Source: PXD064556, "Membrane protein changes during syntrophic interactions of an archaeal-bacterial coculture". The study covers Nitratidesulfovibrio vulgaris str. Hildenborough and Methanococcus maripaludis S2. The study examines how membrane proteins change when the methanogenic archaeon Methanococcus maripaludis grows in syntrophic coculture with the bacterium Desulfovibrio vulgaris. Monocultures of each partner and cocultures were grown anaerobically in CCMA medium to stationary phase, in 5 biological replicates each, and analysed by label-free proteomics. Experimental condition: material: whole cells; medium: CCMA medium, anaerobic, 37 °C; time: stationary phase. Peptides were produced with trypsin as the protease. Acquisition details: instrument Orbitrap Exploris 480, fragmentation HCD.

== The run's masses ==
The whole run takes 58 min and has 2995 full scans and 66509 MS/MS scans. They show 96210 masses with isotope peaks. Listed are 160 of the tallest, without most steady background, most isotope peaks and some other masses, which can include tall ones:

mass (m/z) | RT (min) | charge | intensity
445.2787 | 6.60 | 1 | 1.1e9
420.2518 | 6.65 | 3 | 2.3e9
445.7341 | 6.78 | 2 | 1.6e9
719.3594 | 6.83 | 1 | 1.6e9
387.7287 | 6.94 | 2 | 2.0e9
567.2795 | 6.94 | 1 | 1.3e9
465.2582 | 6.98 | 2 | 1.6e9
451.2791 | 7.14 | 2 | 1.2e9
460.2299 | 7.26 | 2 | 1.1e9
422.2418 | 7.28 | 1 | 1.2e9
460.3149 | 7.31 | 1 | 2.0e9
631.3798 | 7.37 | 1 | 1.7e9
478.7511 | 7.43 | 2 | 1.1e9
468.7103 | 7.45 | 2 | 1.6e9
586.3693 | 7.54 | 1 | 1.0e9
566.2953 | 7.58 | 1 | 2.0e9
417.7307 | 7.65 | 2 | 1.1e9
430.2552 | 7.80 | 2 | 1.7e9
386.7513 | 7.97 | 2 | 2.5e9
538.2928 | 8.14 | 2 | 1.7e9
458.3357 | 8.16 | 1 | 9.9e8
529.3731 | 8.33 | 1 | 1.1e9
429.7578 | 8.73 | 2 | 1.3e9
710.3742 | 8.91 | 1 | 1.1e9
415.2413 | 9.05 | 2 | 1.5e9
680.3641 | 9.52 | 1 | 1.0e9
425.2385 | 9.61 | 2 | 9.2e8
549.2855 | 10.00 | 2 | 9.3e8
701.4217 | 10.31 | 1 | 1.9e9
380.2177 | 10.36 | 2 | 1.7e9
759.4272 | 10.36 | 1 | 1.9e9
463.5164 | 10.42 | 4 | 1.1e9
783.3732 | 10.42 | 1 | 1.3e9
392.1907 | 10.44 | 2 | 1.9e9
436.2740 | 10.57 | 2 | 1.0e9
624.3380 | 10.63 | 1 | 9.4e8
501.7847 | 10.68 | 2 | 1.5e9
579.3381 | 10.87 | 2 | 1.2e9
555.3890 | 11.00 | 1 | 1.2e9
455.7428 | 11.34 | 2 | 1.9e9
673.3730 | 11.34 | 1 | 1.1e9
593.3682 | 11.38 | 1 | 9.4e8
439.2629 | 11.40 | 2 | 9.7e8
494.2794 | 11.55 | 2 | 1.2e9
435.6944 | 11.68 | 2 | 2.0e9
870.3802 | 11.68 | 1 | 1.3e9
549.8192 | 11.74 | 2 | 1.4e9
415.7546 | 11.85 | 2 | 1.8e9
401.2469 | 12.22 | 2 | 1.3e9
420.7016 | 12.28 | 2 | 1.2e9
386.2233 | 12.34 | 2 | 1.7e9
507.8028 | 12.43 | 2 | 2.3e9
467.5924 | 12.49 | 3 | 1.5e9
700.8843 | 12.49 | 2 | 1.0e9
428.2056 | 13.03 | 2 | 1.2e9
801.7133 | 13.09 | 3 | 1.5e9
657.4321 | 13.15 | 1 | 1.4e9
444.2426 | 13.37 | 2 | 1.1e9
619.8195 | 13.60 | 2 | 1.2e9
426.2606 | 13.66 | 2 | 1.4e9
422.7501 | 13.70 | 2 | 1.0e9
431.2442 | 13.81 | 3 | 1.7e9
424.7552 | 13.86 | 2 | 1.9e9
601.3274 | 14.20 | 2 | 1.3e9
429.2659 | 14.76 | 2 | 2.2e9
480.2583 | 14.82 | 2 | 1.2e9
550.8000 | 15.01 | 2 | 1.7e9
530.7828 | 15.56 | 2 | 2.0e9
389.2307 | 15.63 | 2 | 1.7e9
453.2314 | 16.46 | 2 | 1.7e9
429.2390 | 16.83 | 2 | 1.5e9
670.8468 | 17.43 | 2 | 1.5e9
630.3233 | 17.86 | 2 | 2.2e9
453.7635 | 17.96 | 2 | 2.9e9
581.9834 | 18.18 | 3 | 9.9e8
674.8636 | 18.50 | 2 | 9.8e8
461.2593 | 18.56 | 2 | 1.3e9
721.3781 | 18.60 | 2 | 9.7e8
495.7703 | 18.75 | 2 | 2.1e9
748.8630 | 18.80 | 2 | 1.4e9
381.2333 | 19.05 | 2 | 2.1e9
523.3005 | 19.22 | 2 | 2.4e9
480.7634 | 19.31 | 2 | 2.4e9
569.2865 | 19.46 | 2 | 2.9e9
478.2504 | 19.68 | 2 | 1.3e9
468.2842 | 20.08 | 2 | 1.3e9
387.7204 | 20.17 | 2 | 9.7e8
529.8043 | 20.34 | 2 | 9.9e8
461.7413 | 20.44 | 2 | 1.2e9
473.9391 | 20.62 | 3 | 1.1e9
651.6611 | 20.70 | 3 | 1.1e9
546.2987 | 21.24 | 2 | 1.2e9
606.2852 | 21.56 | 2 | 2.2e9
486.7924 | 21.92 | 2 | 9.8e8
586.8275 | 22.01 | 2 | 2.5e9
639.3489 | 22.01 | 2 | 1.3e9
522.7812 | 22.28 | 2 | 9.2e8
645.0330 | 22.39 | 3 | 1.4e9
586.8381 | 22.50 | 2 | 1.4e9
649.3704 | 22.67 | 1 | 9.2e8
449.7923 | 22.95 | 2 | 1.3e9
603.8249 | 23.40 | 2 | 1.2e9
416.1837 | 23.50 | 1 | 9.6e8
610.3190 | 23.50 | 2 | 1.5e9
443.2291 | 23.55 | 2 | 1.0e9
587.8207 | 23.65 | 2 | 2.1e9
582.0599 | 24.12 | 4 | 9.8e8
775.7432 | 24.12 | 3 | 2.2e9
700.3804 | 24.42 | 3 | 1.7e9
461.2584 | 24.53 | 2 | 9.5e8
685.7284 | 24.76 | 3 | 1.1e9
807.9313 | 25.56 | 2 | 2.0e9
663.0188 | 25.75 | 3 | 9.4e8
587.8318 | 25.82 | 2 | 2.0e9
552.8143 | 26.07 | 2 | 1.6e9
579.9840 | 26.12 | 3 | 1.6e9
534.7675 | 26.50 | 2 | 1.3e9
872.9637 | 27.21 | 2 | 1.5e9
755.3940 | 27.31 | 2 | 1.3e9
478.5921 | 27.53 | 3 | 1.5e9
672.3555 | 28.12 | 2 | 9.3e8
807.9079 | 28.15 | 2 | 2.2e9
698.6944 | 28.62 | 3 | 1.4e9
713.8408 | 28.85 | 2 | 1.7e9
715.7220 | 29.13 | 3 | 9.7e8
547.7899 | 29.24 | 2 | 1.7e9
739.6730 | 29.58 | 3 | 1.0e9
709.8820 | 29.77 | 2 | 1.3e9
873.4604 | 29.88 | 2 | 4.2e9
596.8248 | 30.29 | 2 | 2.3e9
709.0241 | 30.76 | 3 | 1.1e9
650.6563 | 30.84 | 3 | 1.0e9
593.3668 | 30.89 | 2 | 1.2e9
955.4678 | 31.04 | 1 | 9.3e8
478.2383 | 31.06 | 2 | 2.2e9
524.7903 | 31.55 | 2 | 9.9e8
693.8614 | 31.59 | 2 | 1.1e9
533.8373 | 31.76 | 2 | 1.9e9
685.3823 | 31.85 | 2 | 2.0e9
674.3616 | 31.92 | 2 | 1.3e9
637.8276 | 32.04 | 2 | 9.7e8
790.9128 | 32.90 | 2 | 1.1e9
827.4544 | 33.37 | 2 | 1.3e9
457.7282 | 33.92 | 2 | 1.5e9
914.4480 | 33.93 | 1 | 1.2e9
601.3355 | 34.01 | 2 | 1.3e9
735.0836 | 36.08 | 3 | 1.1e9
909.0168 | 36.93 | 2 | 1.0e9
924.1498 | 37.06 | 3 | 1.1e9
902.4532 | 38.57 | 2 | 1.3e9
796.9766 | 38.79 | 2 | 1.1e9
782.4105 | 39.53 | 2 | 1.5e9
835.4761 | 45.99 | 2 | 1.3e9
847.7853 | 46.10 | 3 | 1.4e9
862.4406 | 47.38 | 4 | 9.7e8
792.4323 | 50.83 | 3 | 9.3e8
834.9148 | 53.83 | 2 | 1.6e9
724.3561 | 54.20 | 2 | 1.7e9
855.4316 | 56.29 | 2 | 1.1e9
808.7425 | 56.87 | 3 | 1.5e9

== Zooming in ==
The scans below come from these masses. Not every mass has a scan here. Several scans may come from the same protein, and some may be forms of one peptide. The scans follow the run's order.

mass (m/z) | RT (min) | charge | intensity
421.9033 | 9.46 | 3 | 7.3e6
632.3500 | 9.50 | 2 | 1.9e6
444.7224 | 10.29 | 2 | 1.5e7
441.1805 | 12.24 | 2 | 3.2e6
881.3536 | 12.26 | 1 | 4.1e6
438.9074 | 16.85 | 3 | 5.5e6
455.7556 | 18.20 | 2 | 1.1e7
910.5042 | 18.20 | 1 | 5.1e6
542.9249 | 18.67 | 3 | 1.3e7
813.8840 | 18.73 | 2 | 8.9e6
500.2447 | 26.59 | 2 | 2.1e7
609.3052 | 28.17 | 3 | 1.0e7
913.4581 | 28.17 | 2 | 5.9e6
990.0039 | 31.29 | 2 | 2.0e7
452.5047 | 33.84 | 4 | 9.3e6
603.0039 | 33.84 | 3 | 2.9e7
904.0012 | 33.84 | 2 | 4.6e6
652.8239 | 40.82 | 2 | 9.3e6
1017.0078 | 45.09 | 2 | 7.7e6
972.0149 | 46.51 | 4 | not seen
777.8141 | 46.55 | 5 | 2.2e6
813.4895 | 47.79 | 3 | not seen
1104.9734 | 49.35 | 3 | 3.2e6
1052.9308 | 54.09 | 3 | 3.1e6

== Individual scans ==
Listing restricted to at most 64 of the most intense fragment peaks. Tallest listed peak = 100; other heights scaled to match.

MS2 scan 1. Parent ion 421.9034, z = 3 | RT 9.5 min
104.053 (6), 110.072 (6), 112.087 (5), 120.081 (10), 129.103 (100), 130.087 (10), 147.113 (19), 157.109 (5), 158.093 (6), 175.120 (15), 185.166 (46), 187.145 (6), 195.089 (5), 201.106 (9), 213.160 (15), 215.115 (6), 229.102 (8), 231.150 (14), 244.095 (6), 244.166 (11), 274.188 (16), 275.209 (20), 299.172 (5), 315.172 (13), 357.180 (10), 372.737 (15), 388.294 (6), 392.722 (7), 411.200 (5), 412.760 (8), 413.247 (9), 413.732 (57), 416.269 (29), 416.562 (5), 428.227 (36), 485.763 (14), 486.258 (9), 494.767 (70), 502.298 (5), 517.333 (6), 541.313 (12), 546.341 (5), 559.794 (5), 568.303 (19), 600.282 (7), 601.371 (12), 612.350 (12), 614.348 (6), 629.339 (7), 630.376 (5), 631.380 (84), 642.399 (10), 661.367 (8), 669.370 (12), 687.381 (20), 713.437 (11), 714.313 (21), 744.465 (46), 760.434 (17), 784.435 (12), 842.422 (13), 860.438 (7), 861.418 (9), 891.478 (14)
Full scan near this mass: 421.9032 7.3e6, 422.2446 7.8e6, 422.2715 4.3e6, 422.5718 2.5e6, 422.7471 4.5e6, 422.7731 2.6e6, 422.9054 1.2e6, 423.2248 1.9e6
Putative IDs:
1) KFPMVDRDKK, probability 0.99
Assigned peaks:
M immonium	104.053
R-NH3 immonium	112.087
F immonium	120.081
y1-H2O	129.103
y1-NH3	130.087
y1	147.113
y2	275.209
y8-H2O 2+	485.763
b4-H2O	486.258
y8 2+	494.767
y4	546.341
y9-NH3 2+	559.794
y9 2+	568.303
y5	661.367
y6	760.434
y7	891.478

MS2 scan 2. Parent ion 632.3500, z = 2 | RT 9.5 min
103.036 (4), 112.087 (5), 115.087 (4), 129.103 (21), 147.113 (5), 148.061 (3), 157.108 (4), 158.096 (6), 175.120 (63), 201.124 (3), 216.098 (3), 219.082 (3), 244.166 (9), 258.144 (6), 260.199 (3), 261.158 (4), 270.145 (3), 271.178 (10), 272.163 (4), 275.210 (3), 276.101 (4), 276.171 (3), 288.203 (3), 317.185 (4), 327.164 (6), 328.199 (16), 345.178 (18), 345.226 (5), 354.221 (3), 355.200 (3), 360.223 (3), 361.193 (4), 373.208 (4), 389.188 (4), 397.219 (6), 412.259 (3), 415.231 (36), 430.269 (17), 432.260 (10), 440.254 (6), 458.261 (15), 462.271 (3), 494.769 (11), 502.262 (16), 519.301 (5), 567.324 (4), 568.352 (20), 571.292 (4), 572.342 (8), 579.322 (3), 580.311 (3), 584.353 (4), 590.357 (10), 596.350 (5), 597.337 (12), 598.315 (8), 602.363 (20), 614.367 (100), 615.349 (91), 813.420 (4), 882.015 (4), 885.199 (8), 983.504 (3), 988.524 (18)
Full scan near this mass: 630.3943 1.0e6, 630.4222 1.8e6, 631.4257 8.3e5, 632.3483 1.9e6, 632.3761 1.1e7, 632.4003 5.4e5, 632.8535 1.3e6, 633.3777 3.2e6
Same neutral mass as scan 1, at another charge and at about the same time. The peaks in common include that scan's y1, y2 and y8 2+.
Putative IDs:
1) KFPMVDRDKK, probability 0.90
Assigned peaks:
R-NH3 immonium	112.087
y1-H2O	129.103
y1	147.113
y2	275.210
b2	276.171
a3	345.226
y3-NH3	373.208
y8 2+	494.769
y8	988.524

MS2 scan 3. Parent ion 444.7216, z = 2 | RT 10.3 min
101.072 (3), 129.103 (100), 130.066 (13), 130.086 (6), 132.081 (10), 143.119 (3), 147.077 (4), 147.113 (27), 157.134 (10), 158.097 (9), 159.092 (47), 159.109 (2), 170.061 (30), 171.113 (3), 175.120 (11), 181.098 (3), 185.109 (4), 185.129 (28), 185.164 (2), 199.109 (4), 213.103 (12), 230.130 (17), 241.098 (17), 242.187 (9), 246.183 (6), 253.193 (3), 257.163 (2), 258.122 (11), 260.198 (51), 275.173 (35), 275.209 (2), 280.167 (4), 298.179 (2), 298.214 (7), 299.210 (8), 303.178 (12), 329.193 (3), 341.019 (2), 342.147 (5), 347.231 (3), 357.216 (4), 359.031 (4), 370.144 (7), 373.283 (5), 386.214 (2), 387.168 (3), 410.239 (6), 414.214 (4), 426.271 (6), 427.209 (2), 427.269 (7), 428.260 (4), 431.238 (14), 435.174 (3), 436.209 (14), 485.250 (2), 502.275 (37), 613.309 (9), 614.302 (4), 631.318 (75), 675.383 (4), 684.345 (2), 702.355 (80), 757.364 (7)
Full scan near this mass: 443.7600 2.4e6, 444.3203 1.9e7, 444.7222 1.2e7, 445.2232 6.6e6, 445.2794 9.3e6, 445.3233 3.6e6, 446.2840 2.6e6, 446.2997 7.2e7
Putative IDs:
1) WAEAQGAR, probability 0.99
Assigned peaks:
Q immonium	101.072
W immonium	159.092
y1	175.120
a2	230.130
b2	258.122
y3	303.178
b3	387.168
y4-NH3	414.214
y4	431.238
precursor-NH3 2+	436.209
y5-NH3	485.250
y5	502.275
y6-H2O	613.309
y6	631.318
y7-H2O	684.345
y7	702.355

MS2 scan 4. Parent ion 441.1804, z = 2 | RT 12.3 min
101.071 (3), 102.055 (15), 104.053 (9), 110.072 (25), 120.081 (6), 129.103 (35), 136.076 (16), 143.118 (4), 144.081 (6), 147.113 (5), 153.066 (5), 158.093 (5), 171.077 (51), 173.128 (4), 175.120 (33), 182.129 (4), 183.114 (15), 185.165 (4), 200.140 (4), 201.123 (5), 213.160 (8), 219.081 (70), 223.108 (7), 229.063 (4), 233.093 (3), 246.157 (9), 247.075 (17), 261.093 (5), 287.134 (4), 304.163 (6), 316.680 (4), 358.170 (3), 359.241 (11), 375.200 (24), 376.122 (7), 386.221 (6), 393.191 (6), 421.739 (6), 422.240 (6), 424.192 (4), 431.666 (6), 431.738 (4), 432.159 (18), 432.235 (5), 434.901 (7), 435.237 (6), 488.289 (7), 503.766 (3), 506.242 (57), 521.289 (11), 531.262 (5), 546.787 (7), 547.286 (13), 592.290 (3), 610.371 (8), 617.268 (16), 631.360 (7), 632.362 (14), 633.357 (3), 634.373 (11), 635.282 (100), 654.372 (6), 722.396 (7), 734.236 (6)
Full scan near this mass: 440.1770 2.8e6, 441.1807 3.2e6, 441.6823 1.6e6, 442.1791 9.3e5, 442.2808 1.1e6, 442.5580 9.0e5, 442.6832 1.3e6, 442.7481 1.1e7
Putative IDs:
1) DMEMAER, probability 0.99
Assigned peaks:
E immonium	102.055
M immonium	104.053
y1-NH3	158.093
y1	175.120
a2	219.081
b2-H2O	229.063
b2	247.075
int. ME	261.093
y2-NH3	287.134
y2	304.163
y3-NH3	358.170
y3	375.200
b3	376.122
y4	506.242
y5-H2O	617.268
y5	635.282

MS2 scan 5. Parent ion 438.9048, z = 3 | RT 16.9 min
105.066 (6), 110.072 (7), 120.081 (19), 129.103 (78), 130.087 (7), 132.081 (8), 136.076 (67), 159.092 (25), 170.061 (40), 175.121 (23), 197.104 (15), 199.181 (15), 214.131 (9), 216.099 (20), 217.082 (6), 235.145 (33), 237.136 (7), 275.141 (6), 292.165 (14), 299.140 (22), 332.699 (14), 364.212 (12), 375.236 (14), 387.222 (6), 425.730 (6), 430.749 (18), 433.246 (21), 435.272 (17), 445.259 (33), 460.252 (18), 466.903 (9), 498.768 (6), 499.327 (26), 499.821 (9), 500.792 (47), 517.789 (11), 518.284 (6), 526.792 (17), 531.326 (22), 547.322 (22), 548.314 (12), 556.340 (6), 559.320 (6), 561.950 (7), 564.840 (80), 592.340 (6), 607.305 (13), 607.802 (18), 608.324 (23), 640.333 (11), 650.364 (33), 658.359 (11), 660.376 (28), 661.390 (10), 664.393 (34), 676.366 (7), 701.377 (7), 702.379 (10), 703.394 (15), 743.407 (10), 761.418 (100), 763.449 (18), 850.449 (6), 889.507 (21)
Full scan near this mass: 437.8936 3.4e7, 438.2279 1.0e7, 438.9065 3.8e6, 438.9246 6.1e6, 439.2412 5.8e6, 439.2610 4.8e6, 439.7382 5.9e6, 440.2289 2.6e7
Putative IDs:
1) VYYKTEGVSLR, probability 0.90
Assigned peaks:
Y immonium	136.076
y1	175.121
a2	235.145
y3	375.236
y8 2+	445.259
y9-H2O 2+	517.789
y9-NH3 2+	518.284
y9 2+	526.792
y5	531.326
y10 2+	608.324
y6	660.376
y7-H2O	743.407
y7	761.418
y8	889.507

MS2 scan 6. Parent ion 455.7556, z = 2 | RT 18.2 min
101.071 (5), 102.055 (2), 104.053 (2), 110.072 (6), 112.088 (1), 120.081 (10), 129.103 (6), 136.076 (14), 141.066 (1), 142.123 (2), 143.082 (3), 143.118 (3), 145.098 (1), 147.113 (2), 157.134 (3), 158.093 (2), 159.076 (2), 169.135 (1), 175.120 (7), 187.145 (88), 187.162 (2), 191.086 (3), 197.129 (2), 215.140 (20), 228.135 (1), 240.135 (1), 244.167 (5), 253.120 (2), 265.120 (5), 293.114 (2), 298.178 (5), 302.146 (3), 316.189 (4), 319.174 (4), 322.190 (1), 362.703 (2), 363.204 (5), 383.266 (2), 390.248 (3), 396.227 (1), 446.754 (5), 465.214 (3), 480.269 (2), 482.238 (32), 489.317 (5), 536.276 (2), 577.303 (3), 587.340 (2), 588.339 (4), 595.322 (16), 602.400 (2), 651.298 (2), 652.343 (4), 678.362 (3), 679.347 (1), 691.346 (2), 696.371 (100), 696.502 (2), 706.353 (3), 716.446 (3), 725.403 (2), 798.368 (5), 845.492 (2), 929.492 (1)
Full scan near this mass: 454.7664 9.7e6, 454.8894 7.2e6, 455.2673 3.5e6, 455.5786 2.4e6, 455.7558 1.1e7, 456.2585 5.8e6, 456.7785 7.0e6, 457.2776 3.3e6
Putative IDs:
1) TITIYSGR, probability 0.99
Assigned peaks:
R-NH3 immonium	112.088
Y immonium	136.076
y1-NH3	158.093
y1	175.120
a2	187.145
b2-H2O	197.129
b2	215.140
b3-H2O	298.178
y3-NH3	302.146
b3	316.189
y3	319.174
y7-H2O 2+	396.227
precursor-H2O 2+	446.754
y4-NH3	465.214
y4	482.238
y5	595.322
y6-H2O	678.362
y6-NH3	679.347
y6	696.371

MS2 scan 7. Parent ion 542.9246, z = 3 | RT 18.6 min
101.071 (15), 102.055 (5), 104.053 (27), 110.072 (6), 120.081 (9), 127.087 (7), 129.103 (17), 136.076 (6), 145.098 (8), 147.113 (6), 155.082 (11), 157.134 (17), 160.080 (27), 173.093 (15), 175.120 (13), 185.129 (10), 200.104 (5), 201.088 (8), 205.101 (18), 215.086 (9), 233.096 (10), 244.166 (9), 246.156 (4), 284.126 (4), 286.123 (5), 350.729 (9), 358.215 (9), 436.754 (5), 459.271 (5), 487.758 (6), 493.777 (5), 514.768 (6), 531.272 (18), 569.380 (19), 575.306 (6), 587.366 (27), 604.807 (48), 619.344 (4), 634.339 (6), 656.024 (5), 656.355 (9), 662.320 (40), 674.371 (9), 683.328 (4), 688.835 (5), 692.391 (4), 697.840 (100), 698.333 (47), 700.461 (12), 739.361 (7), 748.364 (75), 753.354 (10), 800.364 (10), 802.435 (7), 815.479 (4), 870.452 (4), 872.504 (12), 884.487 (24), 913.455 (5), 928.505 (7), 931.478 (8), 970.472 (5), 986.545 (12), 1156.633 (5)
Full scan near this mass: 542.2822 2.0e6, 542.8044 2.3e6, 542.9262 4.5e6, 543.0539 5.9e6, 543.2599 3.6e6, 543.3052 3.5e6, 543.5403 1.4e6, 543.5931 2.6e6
Putative IDs:
1) MTADFSSGDREALAR, probability 0.99
Assigned peaks:
E immonium	102.055
M immonium	104.053
F immonium	120.081
int. TA-CO	145.098
int. TA-H2O	155.082
int. TA	173.093
y1	175.120
int. EA	201.088
a2	205.101
b2-H2O	215.086
b2	233.096
y2	246.156
b3-H2O	286.123
y6 2+	358.215
y9 2+	487.758
y10 2+	531.272
y11 2+	604.807
y12 2+	662.320
y13-H2O 2+	688.835
y13 2+	697.840
y14-H2O 2+	739.361
y14 2+	748.364
y8-NH3	870.452
Further peaks fit a co-eluting peptide: LAQSEQKVQGLNGDIGNLRK (4+, m/z 542.80): y1 147.113, b2 185.129, y5 587.366, y7 815.479, y8 872.504, b8 884.487, y9 986.545

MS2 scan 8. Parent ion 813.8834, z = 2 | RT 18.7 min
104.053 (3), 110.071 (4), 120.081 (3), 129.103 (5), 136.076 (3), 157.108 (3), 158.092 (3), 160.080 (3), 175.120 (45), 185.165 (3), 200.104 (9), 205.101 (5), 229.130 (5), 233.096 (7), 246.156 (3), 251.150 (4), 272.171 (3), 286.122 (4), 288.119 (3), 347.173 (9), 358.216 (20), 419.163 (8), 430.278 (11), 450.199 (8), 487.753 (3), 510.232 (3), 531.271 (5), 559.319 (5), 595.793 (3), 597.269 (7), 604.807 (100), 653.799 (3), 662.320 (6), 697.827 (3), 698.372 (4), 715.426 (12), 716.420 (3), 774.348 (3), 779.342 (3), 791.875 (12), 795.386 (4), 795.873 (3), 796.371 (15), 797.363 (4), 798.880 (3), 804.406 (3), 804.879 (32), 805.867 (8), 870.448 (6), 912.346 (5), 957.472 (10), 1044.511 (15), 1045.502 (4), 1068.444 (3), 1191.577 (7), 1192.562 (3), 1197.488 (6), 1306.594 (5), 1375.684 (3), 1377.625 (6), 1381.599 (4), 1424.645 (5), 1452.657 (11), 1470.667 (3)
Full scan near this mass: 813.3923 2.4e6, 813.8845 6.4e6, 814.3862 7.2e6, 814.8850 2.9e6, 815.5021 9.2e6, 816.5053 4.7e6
The same neutral mass as scan 7, in a different charge state and at about the same time. Shared peaks include that scan's b2, y1, y2, y9 2+, y10 2+, y11 2+, y12 2+ and y13 2+.
Putative IDs:
1) MTADFSSGDREALAR, probability 0.99
Assigned peaks:
M immonium	104.053
F immonium	120.081
y1-H2O	157.108
y1-NH3	158.092
y1	175.120
a2	205.101
y2-NH3	229.130
b2	233.096
y2	246.156
b3-H2O	286.122
int. TAD	288.119
b4	419.163
y4	430.278
y9 2+	487.753
y10 2+	531.271
y5	559.319
y11-H2O 2+	595.793
y11 2+	604.807
y12-NH3 2+	653.799
y12 2+	662.320
y13 2+	697.827
y6	715.426
precursor-H2O 2+	804.879
y8-NH3	870.448
b9	912.346
y9-NH3	957.472
y10-NH3	1044.511
b10	1068.444
y11-NH3	1191.577
b11	1197.488
y12-NH3	1306.594
y13-NH3	1377.625
b13	1381.599
a14	1424.645
b14	1452.657

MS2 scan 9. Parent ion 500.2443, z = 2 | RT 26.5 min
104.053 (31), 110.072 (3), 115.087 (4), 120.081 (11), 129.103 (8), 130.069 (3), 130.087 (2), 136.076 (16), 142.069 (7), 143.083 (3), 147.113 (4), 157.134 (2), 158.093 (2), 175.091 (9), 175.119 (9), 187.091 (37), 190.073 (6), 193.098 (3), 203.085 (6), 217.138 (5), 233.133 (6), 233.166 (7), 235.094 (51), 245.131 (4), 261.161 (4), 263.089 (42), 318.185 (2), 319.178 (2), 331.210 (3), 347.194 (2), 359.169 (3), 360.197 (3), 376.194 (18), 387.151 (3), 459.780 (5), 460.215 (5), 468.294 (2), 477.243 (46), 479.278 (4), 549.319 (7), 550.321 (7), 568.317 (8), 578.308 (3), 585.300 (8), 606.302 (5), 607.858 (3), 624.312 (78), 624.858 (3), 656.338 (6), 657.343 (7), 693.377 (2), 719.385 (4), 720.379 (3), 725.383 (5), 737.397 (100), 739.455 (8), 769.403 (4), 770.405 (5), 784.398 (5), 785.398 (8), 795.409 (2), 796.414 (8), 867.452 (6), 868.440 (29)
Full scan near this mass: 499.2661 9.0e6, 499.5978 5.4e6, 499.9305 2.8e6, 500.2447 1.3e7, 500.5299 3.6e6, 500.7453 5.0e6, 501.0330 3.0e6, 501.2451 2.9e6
Putative IDs:
1) MMLFTGGSR, probability 0.99
Assigned peaks:
M immonium	104.053
F immonium	120.081
y1-NH3	158.093
y1	175.119
int. ML-CO	217.138
int. LF-CO	233.166
a2	235.094
int. ML	245.131
int. LF	261.161
b2	263.089
y4-NH3	359.169
y7-H2O 2+	360.197
y4	376.194
y5-NH3	460.215
y5	477.243
y6-H2O	606.302
y6	624.312
y7-H2O	719.385
y7	737.397
y8	868.440
Further peaks fit a co-eluting peptide: RAELDAAGYAFGVR (3+, m/z 499.26): y3 331.210, y5 549.319, b5 585.300, b6 656.338, y7 769.403, b8 784.398

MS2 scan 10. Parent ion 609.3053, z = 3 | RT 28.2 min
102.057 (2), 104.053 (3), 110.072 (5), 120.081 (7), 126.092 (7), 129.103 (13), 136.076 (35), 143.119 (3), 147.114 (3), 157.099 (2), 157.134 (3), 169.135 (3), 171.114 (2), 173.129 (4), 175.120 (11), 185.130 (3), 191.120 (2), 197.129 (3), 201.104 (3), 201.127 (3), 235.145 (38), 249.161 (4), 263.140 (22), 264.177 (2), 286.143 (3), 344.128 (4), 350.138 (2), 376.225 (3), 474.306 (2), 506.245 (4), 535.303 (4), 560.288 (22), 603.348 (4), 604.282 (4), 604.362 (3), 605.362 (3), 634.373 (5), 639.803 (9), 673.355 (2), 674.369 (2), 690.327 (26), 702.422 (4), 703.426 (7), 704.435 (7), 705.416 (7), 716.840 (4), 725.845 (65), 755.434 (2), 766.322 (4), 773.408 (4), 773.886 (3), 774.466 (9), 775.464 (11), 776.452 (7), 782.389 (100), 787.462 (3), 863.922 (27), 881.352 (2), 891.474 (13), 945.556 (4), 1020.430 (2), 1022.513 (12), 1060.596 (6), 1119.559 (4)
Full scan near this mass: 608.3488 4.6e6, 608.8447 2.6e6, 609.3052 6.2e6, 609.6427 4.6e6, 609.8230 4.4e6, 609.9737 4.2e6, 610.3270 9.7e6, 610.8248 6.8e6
Putative IDs:
1) VYIATAGIRDMEMAER, probability 0.99
Assigned peaks:
E immonium	102.057
M immonium	104.053
Y immonium	136.076
int. GI-CO	143.119
int. IA-CO	157.134
int. GI	171.114
y1	175.120
int. IA	185.130
a2	235.145
b2	263.140
b3	376.225
y4	506.245
y10 2+	604.282
y11 2+	639.803
y12 2+	690.327
y13-H2O 2+	716.840
y13 2+	725.845
y6	766.322
y14 2+	782.389
y15 2+	863.922
y7	881.352
b9	945.556
y8-NH3	1020.430
Further peaks fit a co-eluting peptide: VPMDAAVFVNR (2+, m/z 609.82): b2 197.129, y4 535.303, y5 634.373, y8 891.474, y9 1022.513

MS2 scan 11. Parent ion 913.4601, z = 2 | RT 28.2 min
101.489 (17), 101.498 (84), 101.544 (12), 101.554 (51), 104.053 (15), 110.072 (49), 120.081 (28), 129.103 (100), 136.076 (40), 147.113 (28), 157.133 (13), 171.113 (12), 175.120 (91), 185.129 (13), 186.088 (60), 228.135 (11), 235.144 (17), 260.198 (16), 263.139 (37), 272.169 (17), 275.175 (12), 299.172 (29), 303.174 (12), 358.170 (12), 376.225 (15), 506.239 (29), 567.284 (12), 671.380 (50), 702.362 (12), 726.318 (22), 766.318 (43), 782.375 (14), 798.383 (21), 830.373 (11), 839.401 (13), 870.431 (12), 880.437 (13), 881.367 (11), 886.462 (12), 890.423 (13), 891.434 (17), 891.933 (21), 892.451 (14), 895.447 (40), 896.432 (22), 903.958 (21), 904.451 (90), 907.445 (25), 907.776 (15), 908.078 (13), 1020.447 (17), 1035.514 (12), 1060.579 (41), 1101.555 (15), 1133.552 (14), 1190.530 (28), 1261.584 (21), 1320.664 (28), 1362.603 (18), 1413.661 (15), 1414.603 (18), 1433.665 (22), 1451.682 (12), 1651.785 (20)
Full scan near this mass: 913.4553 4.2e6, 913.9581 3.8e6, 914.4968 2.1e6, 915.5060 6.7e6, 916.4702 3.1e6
Same neutral mass as scan 10, in a different charge state and at about the same time. The peaks in common include that scan's b2, b3, y1, y4, y6 and y14 2+.
Putative IDs:
1) VYIATAGIRDMEMAER, probability 0.90
Assigned peaks:
M immonium	104.053
Y immonium	136.076
y1	175.120
a2	235.144
b2	263.139
y3-NH3	358.170
b3	376.225
y4	506.239
y6	766.318
y14 2+	782.375
precursor-H2O 2+	904.451
b10	1060.579
y10-NH3	1190.530
y11-NH3	1261.584
b12	1320.664
y12-NH3	1362.603
b13	1451.682
b15	1651.785

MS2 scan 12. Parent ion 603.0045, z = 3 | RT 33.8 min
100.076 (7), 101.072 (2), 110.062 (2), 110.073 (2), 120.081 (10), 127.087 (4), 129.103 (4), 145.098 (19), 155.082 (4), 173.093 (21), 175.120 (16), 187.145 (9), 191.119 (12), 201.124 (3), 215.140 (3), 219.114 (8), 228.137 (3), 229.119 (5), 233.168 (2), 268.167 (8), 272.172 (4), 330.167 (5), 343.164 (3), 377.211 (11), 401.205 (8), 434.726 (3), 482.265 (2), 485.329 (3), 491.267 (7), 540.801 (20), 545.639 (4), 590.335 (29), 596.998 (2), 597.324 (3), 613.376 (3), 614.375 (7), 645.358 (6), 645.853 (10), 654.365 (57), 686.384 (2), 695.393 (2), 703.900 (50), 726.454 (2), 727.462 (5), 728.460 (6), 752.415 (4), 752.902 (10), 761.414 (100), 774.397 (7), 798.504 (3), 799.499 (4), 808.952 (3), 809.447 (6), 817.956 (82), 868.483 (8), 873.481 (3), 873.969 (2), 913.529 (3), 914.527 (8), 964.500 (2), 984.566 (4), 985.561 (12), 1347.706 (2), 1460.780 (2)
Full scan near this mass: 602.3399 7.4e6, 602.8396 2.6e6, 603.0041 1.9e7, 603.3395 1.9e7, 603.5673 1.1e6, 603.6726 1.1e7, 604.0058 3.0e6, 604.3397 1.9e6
Putative IDs:
1) ATLDVQVVLDRLHGDR, probability 0.99
Assigned peaks:
Q immonium	101.072
H immonium	110.073
a2	145.098
b2-H2O	155.082
b2	173.093
y1	175.120
int. TL-CO	187.145
int. LD-CO	201.124
int. TL	215.140
int. VQ	228.137
int. LD	229.119
b3-H2O	268.167
int. TLD	330.167
int. DVQ	343.164
y6 2+	377.211
b4	401.205
y7 2+	434.726
b5-H2O	482.265
y8 2+	491.267
y9 2+	540.801
y14 3+	545.639
y10 2+	590.335
precursor-H2O 3+	596.998
precursor-NH3 3+	597.324
y11-H2O 2+	645.358
y11-NH3 2+	645.853
y11 2+	654.365
y12-NH3 2+	695.393
y12 2+	703.900
y13-H2O 2+	752.415
y13-NH3 2+	752.902
y13 2+	761.414
y14-H2O 2+	808.952
b8-NH3	809.447
y14 2+	817.956
y15 2+	868.483
y8-NH3	964.500

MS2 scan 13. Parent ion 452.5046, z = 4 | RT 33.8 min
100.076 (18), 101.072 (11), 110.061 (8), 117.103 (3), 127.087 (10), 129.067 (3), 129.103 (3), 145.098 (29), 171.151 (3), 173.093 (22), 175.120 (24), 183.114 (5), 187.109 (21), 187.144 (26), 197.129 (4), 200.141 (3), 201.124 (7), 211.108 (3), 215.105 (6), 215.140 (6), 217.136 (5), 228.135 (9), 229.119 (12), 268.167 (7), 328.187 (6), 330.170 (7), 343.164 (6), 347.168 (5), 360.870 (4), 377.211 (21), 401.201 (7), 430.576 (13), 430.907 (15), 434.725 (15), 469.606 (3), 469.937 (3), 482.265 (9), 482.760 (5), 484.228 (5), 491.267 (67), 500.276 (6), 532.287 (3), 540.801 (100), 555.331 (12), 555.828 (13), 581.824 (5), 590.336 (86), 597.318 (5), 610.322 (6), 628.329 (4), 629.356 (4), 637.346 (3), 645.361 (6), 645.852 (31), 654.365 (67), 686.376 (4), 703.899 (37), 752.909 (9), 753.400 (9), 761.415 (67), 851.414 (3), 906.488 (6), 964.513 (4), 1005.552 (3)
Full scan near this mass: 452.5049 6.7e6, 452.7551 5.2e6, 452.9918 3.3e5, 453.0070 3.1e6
Same neutral mass as scan 12, in a different charge state and at about the same time. The peaks in common include scan 12's y6 2+, y7 2+, y8 2+, y9 2+, y10 2+, y11 2+, y12 2+ and y13 2+.
Putative IDs:
1) ATLDVQVVLDRLHGDR, probability 0.99
Assigned peaks:
Q immonium	101.072
a2	145.098
b2	173.093
y1	175.120
int. DV-CO	187.109
int. TL-CO	187.144
int. TL-H2O	197.129
int. VQ-CO	200.141
int. LD-CO	201.124
int. DV	215.105
int. TL	215.140
int. VQ	228.135
int. LD	229.119
b3-H2O	268.167
int. LDV	328.187
int. TLD	330.170
int. DVQ	343.164
y3	347.168
y9 3+	360.870
y6 2+	377.211
b4	401.201
y7 2+	434.725
y12 3+	469.606
y12 3+ M+1	469.937
b5-H2O	482.265
y4	484.228
y8 2+	491.267
b5	500.276
y9-NH3 2+	532.287
y9 2+	540.801
y10-NH3 2+	581.824
y10 2+	590.336
y5	597.318
b6-H2O	610.322
b6	628.329
y11-H2O 2+	645.361
y11-NH3 2+	645.852
y11 2+	654.365
y12 2+	703.899
y13 2+	761.415
y7-NH3	851.414

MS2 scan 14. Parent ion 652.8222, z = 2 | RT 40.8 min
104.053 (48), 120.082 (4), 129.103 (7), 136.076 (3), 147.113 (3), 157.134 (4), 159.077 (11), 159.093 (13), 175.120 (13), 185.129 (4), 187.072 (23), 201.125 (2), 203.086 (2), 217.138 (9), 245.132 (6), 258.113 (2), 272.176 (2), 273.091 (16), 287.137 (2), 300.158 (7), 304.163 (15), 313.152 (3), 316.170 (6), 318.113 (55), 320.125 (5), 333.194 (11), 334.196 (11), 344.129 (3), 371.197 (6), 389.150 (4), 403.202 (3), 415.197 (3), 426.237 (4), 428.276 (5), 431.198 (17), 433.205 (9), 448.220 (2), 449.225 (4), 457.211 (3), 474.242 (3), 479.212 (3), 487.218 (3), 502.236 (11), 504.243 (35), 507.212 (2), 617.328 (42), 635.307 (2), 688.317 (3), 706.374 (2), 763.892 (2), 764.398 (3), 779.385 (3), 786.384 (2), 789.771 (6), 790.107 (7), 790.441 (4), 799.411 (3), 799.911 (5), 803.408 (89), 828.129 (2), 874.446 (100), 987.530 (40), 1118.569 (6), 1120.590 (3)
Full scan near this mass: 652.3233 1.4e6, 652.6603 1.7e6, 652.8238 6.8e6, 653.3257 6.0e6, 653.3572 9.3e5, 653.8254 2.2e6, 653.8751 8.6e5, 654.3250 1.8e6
Putative IDs:
1) DAMLAWLAEER, probability 0.99
Assigned peaks:
M immonium	104.053
int. LA-CO	157.134
a2	159.077
W immonium	159.093
y1	175.120
int. LA	185.129
b2	187.072
int. AM	203.086
int. ML-CO	217.138
int. ML	245.132
y2-NH3	287.137
y2	304.163
int. AML	316.170
b3	318.113
a4	403.202
y3-H2O	415.197
b4	431.198
y3	433.205
a5	474.242
y4-NH3	487.218
b5	502.236
y4	504.243
y5	617.328
b6	688.317
y6-NH3	786.384
y6	803.408
y7	874.446
y8	987.530
y9	1118.569

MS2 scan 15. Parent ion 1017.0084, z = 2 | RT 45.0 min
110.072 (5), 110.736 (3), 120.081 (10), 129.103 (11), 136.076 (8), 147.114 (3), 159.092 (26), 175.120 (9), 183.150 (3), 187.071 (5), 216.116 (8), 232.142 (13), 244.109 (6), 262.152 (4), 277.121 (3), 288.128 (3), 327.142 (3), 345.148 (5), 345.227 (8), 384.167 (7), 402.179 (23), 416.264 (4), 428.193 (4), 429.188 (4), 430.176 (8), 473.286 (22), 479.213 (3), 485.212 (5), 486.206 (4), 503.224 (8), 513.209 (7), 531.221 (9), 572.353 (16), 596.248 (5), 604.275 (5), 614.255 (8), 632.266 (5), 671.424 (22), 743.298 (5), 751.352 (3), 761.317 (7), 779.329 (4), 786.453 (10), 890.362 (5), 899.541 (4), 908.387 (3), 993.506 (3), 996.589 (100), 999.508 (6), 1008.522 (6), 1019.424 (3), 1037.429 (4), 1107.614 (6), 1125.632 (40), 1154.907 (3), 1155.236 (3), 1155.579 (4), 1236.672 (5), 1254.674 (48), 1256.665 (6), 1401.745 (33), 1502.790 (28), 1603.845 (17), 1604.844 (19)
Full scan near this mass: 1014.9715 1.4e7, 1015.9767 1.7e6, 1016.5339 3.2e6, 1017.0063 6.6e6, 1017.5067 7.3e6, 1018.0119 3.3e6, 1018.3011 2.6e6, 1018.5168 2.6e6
Putative IDs:
1) GEGWTTFEEPLDVVGAIGR, probability 0.99
Assigned peaks:
F immonium	120.081
W immonium	159.092
y1	175.120
b2	187.071
int. GW-CO	216.116
y2	232.142
int. GW	244.109
int. FE	277.121
y3	345.227
a4	402.179
y4	416.264
b4	430.176
y5	473.286
int. TTFE	479.213
a5	503.224
b5-H2O	513.209
b5	531.221
y6	572.353
a6	604.275
b6-H2O	614.255
b6	632.266
y7	671.424
y8	786.453
y9	899.541
b8	908.387
y10	996.589
b9-H2O	1019.424
b9	1037.429
y11-H2O	1107.614
y11	1125.632
y12-H2O	1236.672
y12	1254.674
y13	1401.745
y14	1502.790
y15	1603.845
y15 M+1	1604.844

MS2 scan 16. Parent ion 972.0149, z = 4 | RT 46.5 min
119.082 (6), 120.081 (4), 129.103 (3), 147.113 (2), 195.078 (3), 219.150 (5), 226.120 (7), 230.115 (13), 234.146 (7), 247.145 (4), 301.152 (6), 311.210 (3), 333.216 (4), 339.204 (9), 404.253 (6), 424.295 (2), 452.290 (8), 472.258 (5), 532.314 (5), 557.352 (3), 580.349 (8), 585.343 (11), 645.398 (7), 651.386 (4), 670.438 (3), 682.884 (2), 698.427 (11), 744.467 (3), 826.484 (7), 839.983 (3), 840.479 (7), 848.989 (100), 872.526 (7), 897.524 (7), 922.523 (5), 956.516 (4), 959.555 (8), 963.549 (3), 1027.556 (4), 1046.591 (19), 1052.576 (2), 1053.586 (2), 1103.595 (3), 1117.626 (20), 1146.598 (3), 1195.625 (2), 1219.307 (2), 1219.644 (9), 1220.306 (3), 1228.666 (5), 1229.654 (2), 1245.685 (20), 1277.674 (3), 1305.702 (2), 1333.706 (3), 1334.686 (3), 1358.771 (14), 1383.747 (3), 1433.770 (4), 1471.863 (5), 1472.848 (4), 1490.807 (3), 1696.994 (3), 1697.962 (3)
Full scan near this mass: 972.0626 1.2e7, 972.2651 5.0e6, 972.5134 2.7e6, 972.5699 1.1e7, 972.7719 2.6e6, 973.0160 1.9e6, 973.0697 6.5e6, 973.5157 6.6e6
Putative IDs:
1) TQAFEDITITVIDLQQNIDRQHPLVFDKATDTAK, probability 0.90
Assigned peaks:
F immonium	120.081
y1-H2O	129.103
y1	147.113
b2	230.115
b3	301.152
y27 3+	1027.556
y29 3+	1103.595
y30 3+	1146.598
y31 3+	1195.625
y32 3+	1219.307
y32 3+ M+1	1219.644
y12	1305.702
y23 2+	1333.706
y25 2+	1433.770
Further peaks fit a co-eluting peptide: VFPGALLQASSGAVLQAVSK (2+, m/z 972.06): y2 234.146, b2 247.145, y3 333.216, y4 404.253, b5 472.258, y5 532.314, b6 585.343, y6 645.398, b7 698.427, y7 744.467, b8 826.484, y9 872.526, b9 897.524, y10 959.555, y11 1046.591, y12 1117.626, y13 1245.685, y14 1358.771, y15 1471.863

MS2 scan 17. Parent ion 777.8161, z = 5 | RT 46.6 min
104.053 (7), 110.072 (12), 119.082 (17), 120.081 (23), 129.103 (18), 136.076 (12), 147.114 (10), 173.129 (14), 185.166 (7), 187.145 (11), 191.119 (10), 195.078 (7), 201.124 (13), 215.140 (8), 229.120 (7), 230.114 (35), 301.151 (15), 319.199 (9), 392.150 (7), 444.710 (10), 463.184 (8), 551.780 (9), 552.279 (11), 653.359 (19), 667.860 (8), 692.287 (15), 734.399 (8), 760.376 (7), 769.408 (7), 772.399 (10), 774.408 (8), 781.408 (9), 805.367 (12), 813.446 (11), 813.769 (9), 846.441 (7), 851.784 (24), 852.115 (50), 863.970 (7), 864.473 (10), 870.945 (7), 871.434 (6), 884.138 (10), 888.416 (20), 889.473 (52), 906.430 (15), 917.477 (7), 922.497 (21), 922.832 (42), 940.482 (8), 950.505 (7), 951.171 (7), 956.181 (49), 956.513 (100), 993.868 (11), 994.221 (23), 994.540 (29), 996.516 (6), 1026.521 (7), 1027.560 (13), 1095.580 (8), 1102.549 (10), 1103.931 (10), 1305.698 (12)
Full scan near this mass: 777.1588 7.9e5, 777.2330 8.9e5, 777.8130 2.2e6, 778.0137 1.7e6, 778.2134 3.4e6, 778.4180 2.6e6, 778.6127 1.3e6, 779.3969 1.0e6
The same neutral mass as scan 16, at another charge and at about the same time. Shared peaks include that scan's b2, b3, y1, y12 and y27 3+.
Putative IDs:
1) TQAFEDITITVIDLQQNIDRQHPLVFDKATDTAK, probability 0.99
Assigned peaks:
H immonium	110.072
F immonium	120.081
y1-H2O	129.103
y1	147.114
int. IT-CO	187.145
y2-NH3	201.124
int. IT	215.140
int. DI	229.120
b2	230.114
b3	301.151
y3	319.199
int. FED	392.150
int. AFED	463.184
y12 2+	653.359
b6	692.287
y7	734.399
precursor-NH3 5+	774.408
b7	805.367
y21 3+	813.446
y22 3+	851.784
y22 3+ M+1	852.115
y15 2+	863.970
y15 2+ M+1	864.473
b8-H2O	888.416
y23 3+	889.473
b8	906.430
y24 3+	922.497
y24 3+ M+1	922.832
y25 3+	956.181
y25 3+ M+1	956.513
y26 3+	993.868
y9	996.516
y18-NH3 2+	1026.521
y27 3+	1027.560
y10	1095.580
b10-H2O	1102.549
y12	1305.698

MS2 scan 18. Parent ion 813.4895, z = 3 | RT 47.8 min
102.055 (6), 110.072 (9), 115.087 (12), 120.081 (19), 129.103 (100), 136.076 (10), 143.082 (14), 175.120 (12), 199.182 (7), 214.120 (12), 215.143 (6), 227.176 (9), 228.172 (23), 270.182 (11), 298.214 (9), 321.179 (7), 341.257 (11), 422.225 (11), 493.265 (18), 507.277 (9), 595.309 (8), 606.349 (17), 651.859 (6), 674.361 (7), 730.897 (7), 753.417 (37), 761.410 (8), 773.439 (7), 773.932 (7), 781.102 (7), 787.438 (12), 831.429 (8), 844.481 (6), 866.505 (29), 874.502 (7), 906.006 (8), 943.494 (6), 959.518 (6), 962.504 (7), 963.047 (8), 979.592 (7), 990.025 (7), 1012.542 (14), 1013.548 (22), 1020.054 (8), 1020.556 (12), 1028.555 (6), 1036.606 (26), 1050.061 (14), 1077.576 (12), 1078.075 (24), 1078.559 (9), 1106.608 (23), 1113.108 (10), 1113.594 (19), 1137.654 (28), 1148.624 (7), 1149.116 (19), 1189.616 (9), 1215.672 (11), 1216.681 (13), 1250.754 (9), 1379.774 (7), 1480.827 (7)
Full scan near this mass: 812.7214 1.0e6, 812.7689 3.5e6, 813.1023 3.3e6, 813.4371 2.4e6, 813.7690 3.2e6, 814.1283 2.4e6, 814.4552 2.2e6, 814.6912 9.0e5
Putative IDs: not identified

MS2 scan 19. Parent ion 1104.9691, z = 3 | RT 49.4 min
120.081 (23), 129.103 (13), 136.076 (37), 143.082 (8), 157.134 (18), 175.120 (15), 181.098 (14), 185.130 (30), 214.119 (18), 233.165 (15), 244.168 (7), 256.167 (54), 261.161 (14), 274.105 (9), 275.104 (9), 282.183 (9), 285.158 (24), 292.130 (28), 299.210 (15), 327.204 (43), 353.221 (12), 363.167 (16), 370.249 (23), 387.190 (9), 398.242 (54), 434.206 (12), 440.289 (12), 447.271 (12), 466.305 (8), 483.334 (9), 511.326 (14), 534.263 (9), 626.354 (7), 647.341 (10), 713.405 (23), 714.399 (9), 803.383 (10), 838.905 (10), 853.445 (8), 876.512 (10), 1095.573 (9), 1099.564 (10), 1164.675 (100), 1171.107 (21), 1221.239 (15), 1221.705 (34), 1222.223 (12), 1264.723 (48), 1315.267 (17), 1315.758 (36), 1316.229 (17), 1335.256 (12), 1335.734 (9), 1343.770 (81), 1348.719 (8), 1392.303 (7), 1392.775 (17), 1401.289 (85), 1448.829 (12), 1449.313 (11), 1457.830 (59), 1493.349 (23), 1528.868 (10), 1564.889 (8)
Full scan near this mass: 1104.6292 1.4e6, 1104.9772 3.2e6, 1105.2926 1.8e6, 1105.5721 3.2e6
Putative IDs:
1) ALAAALDGTSLPVALVTNEVGWGIVPPTPLGRR isolated at M+1, probability 0.90
Assigned peaks:
int. AA	143.082
a2	157.134
y1	175.120
b2	185.130
int. AAA	214.119
b3	256.167
int. DGT	274.105
a4	299.210
b4	327.204
a5	370.249
int. LDGT	387.190
b5	398.242
y8 2+	447.271
a6	483.334
b6	511.326
b7	626.354
b10-H2O	853.445
y8-NH3	876.512
y22 2+	1164.675
y24 2+	1264.723
y25 2+	1315.267
y25 2+ M+1	1315.758
y26-NH3 2+	1335.256
y26 2+	1343.770
y27-NH3 2+	1392.775
y27 2+	1401.289
y28-H2O 2+	1448.829
y28-NH3 2+	1449.313
y28 2+	1457.830
y29 2+	1493.349
y30 2+	1528.868
b17	1564.889

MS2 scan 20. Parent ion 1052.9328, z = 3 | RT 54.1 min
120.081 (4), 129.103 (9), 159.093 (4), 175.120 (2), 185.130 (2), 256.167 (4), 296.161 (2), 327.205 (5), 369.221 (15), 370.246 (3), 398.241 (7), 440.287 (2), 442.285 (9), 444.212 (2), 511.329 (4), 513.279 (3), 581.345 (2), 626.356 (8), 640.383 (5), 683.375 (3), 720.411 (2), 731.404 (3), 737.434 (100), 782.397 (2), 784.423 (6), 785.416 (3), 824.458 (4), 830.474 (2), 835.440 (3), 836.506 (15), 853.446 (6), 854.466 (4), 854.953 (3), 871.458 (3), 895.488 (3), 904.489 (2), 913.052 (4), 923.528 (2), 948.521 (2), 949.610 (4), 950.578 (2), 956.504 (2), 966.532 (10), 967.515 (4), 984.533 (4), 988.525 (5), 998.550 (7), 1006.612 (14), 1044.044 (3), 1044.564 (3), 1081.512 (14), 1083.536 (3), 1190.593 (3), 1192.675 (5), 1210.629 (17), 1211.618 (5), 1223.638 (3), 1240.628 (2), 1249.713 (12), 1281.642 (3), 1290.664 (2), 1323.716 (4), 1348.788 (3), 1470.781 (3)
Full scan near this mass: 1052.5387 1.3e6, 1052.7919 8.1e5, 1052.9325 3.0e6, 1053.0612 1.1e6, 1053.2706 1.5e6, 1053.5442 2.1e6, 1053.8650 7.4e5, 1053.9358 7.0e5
Putative IDs:
1) ALAAALDGTSLPVALVTNEVGWGIVPPTPLGR isolated at M+1, probability 0.90
2) ALAAALDGTSLPVALVTN(deam)EVGWGIVPPTPLGR, probability 0.10
The extra dalton could be deamidation or an isotope peak.
Assigned peaks (top candidate):
W immonium	159.093
y1	175.120
b2	185.130
b3	256.167
int. PPT	296.161
b4	327.205
y7 2+	369.221
a5	370.246
b5	398.241
y4	442.285
int. VTNE	444.212
b6	511.329
b7	626.356
y6	640.383
b8	683.375
y7-NH3	720.411
y7	737.434
b9	784.423
y8	836.506
b10-H2O	853.446
b10	871.458
b11-H2O	966.532
b11	984.533
y10	1006.612
y11	1192.675
y12	1249.713
y13	1348.788

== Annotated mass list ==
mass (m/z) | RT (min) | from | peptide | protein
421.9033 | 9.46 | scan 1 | KFPMVDRDKK | Lipoprotein, putative (Q72FR5)
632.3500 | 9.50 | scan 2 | KFPMVDRDKK | Lipoprotein, putative (Q72FR5)
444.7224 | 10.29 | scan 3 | WAEAQGAR | cobU
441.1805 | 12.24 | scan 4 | DMEMAER | cobU
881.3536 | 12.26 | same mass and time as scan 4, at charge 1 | DMEMAER | cobU
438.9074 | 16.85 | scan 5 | VYYKTEGVSLR | Lipoprotein, putative (Q72FR5)
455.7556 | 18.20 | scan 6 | TITIYSGR | Lipoprotein, putative (Q72FR5)
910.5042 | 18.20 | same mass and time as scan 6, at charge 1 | TITIYSGR | Lipoprotein, putative (Q72FR5)
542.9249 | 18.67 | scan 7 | MTADFSSGDREALAR | Hpt domain protein (Q72C64)
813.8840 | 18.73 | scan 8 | MTADFSSGDREALAR | Hpt domain protein (Q72C64)
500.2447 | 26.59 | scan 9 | MMLFTGGSR | cobU
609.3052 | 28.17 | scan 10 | VYIATAGIRDMEMAER | cobU
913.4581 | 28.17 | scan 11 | VYIATAGIRDMEMAER | cobU
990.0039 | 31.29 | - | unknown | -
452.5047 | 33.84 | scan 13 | ATLDVQVVLDRLHGDR | Hpt domain protein (Q72C64)
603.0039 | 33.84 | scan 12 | ATLDVQVVLDRLHGDR | Hpt domain protein (Q72C64)
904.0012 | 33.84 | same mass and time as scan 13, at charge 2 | ATLDVQVVLDRLHGDR | Hpt domain protein (Q72C64)
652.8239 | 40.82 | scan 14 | DAMLAWLAEER | Hpt domain protein (Q72C64)
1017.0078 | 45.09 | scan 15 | GEGWTTFEEPLDVVGAIGR | cobU
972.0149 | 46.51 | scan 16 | TQAFEDITITVIDLQQNIDRQHPLVFDKATDTAK | Lipoprotein, putative (Q72FR5)
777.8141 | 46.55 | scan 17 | TQAFEDITITVIDLQQNIDRQHPLVFDKATDTAK | Lipoprotein, putative (Q72FR5)
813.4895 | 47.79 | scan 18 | unknown | -
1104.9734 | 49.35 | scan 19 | ALAAALDGTSLPVALVTNEVGWGIVPPTPLGRR isolated at M+1 | cobU
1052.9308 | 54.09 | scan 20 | ALAAALDGTSLPVALVTNEVGWGIVPPTPLGR isolated at M+1 | cobU

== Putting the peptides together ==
- Scans 1, 2, 5, 6, 16 and 17: 4 peptides of Lipoprotein, putative (DVU_0148, Q72FR5, Nitratidesulfovibrio vulgaris). These scans cover residues 101-152 and 181-191 of its 203 residues.
- Scans 3, 4, 9, 10, 11, 15, 19 and 20: 7 peptides of Adenosylcobinamide kinase (cobU, Q72DC2, Nitratidesulfovibrio vulgaris). These scans cover residues 3-11, 21-28, 30-45, 54-72 and 107-139 of its 178 residues.
- Scans 7, 8, 12, 13 and 14: 3 peptides of Hpt domain protein (DVU_1420, Q72C64, Nitratidesulfovibrio vulgaris). These scans cover residues 2-17, 38-52 and 104-114 of its 123 residues.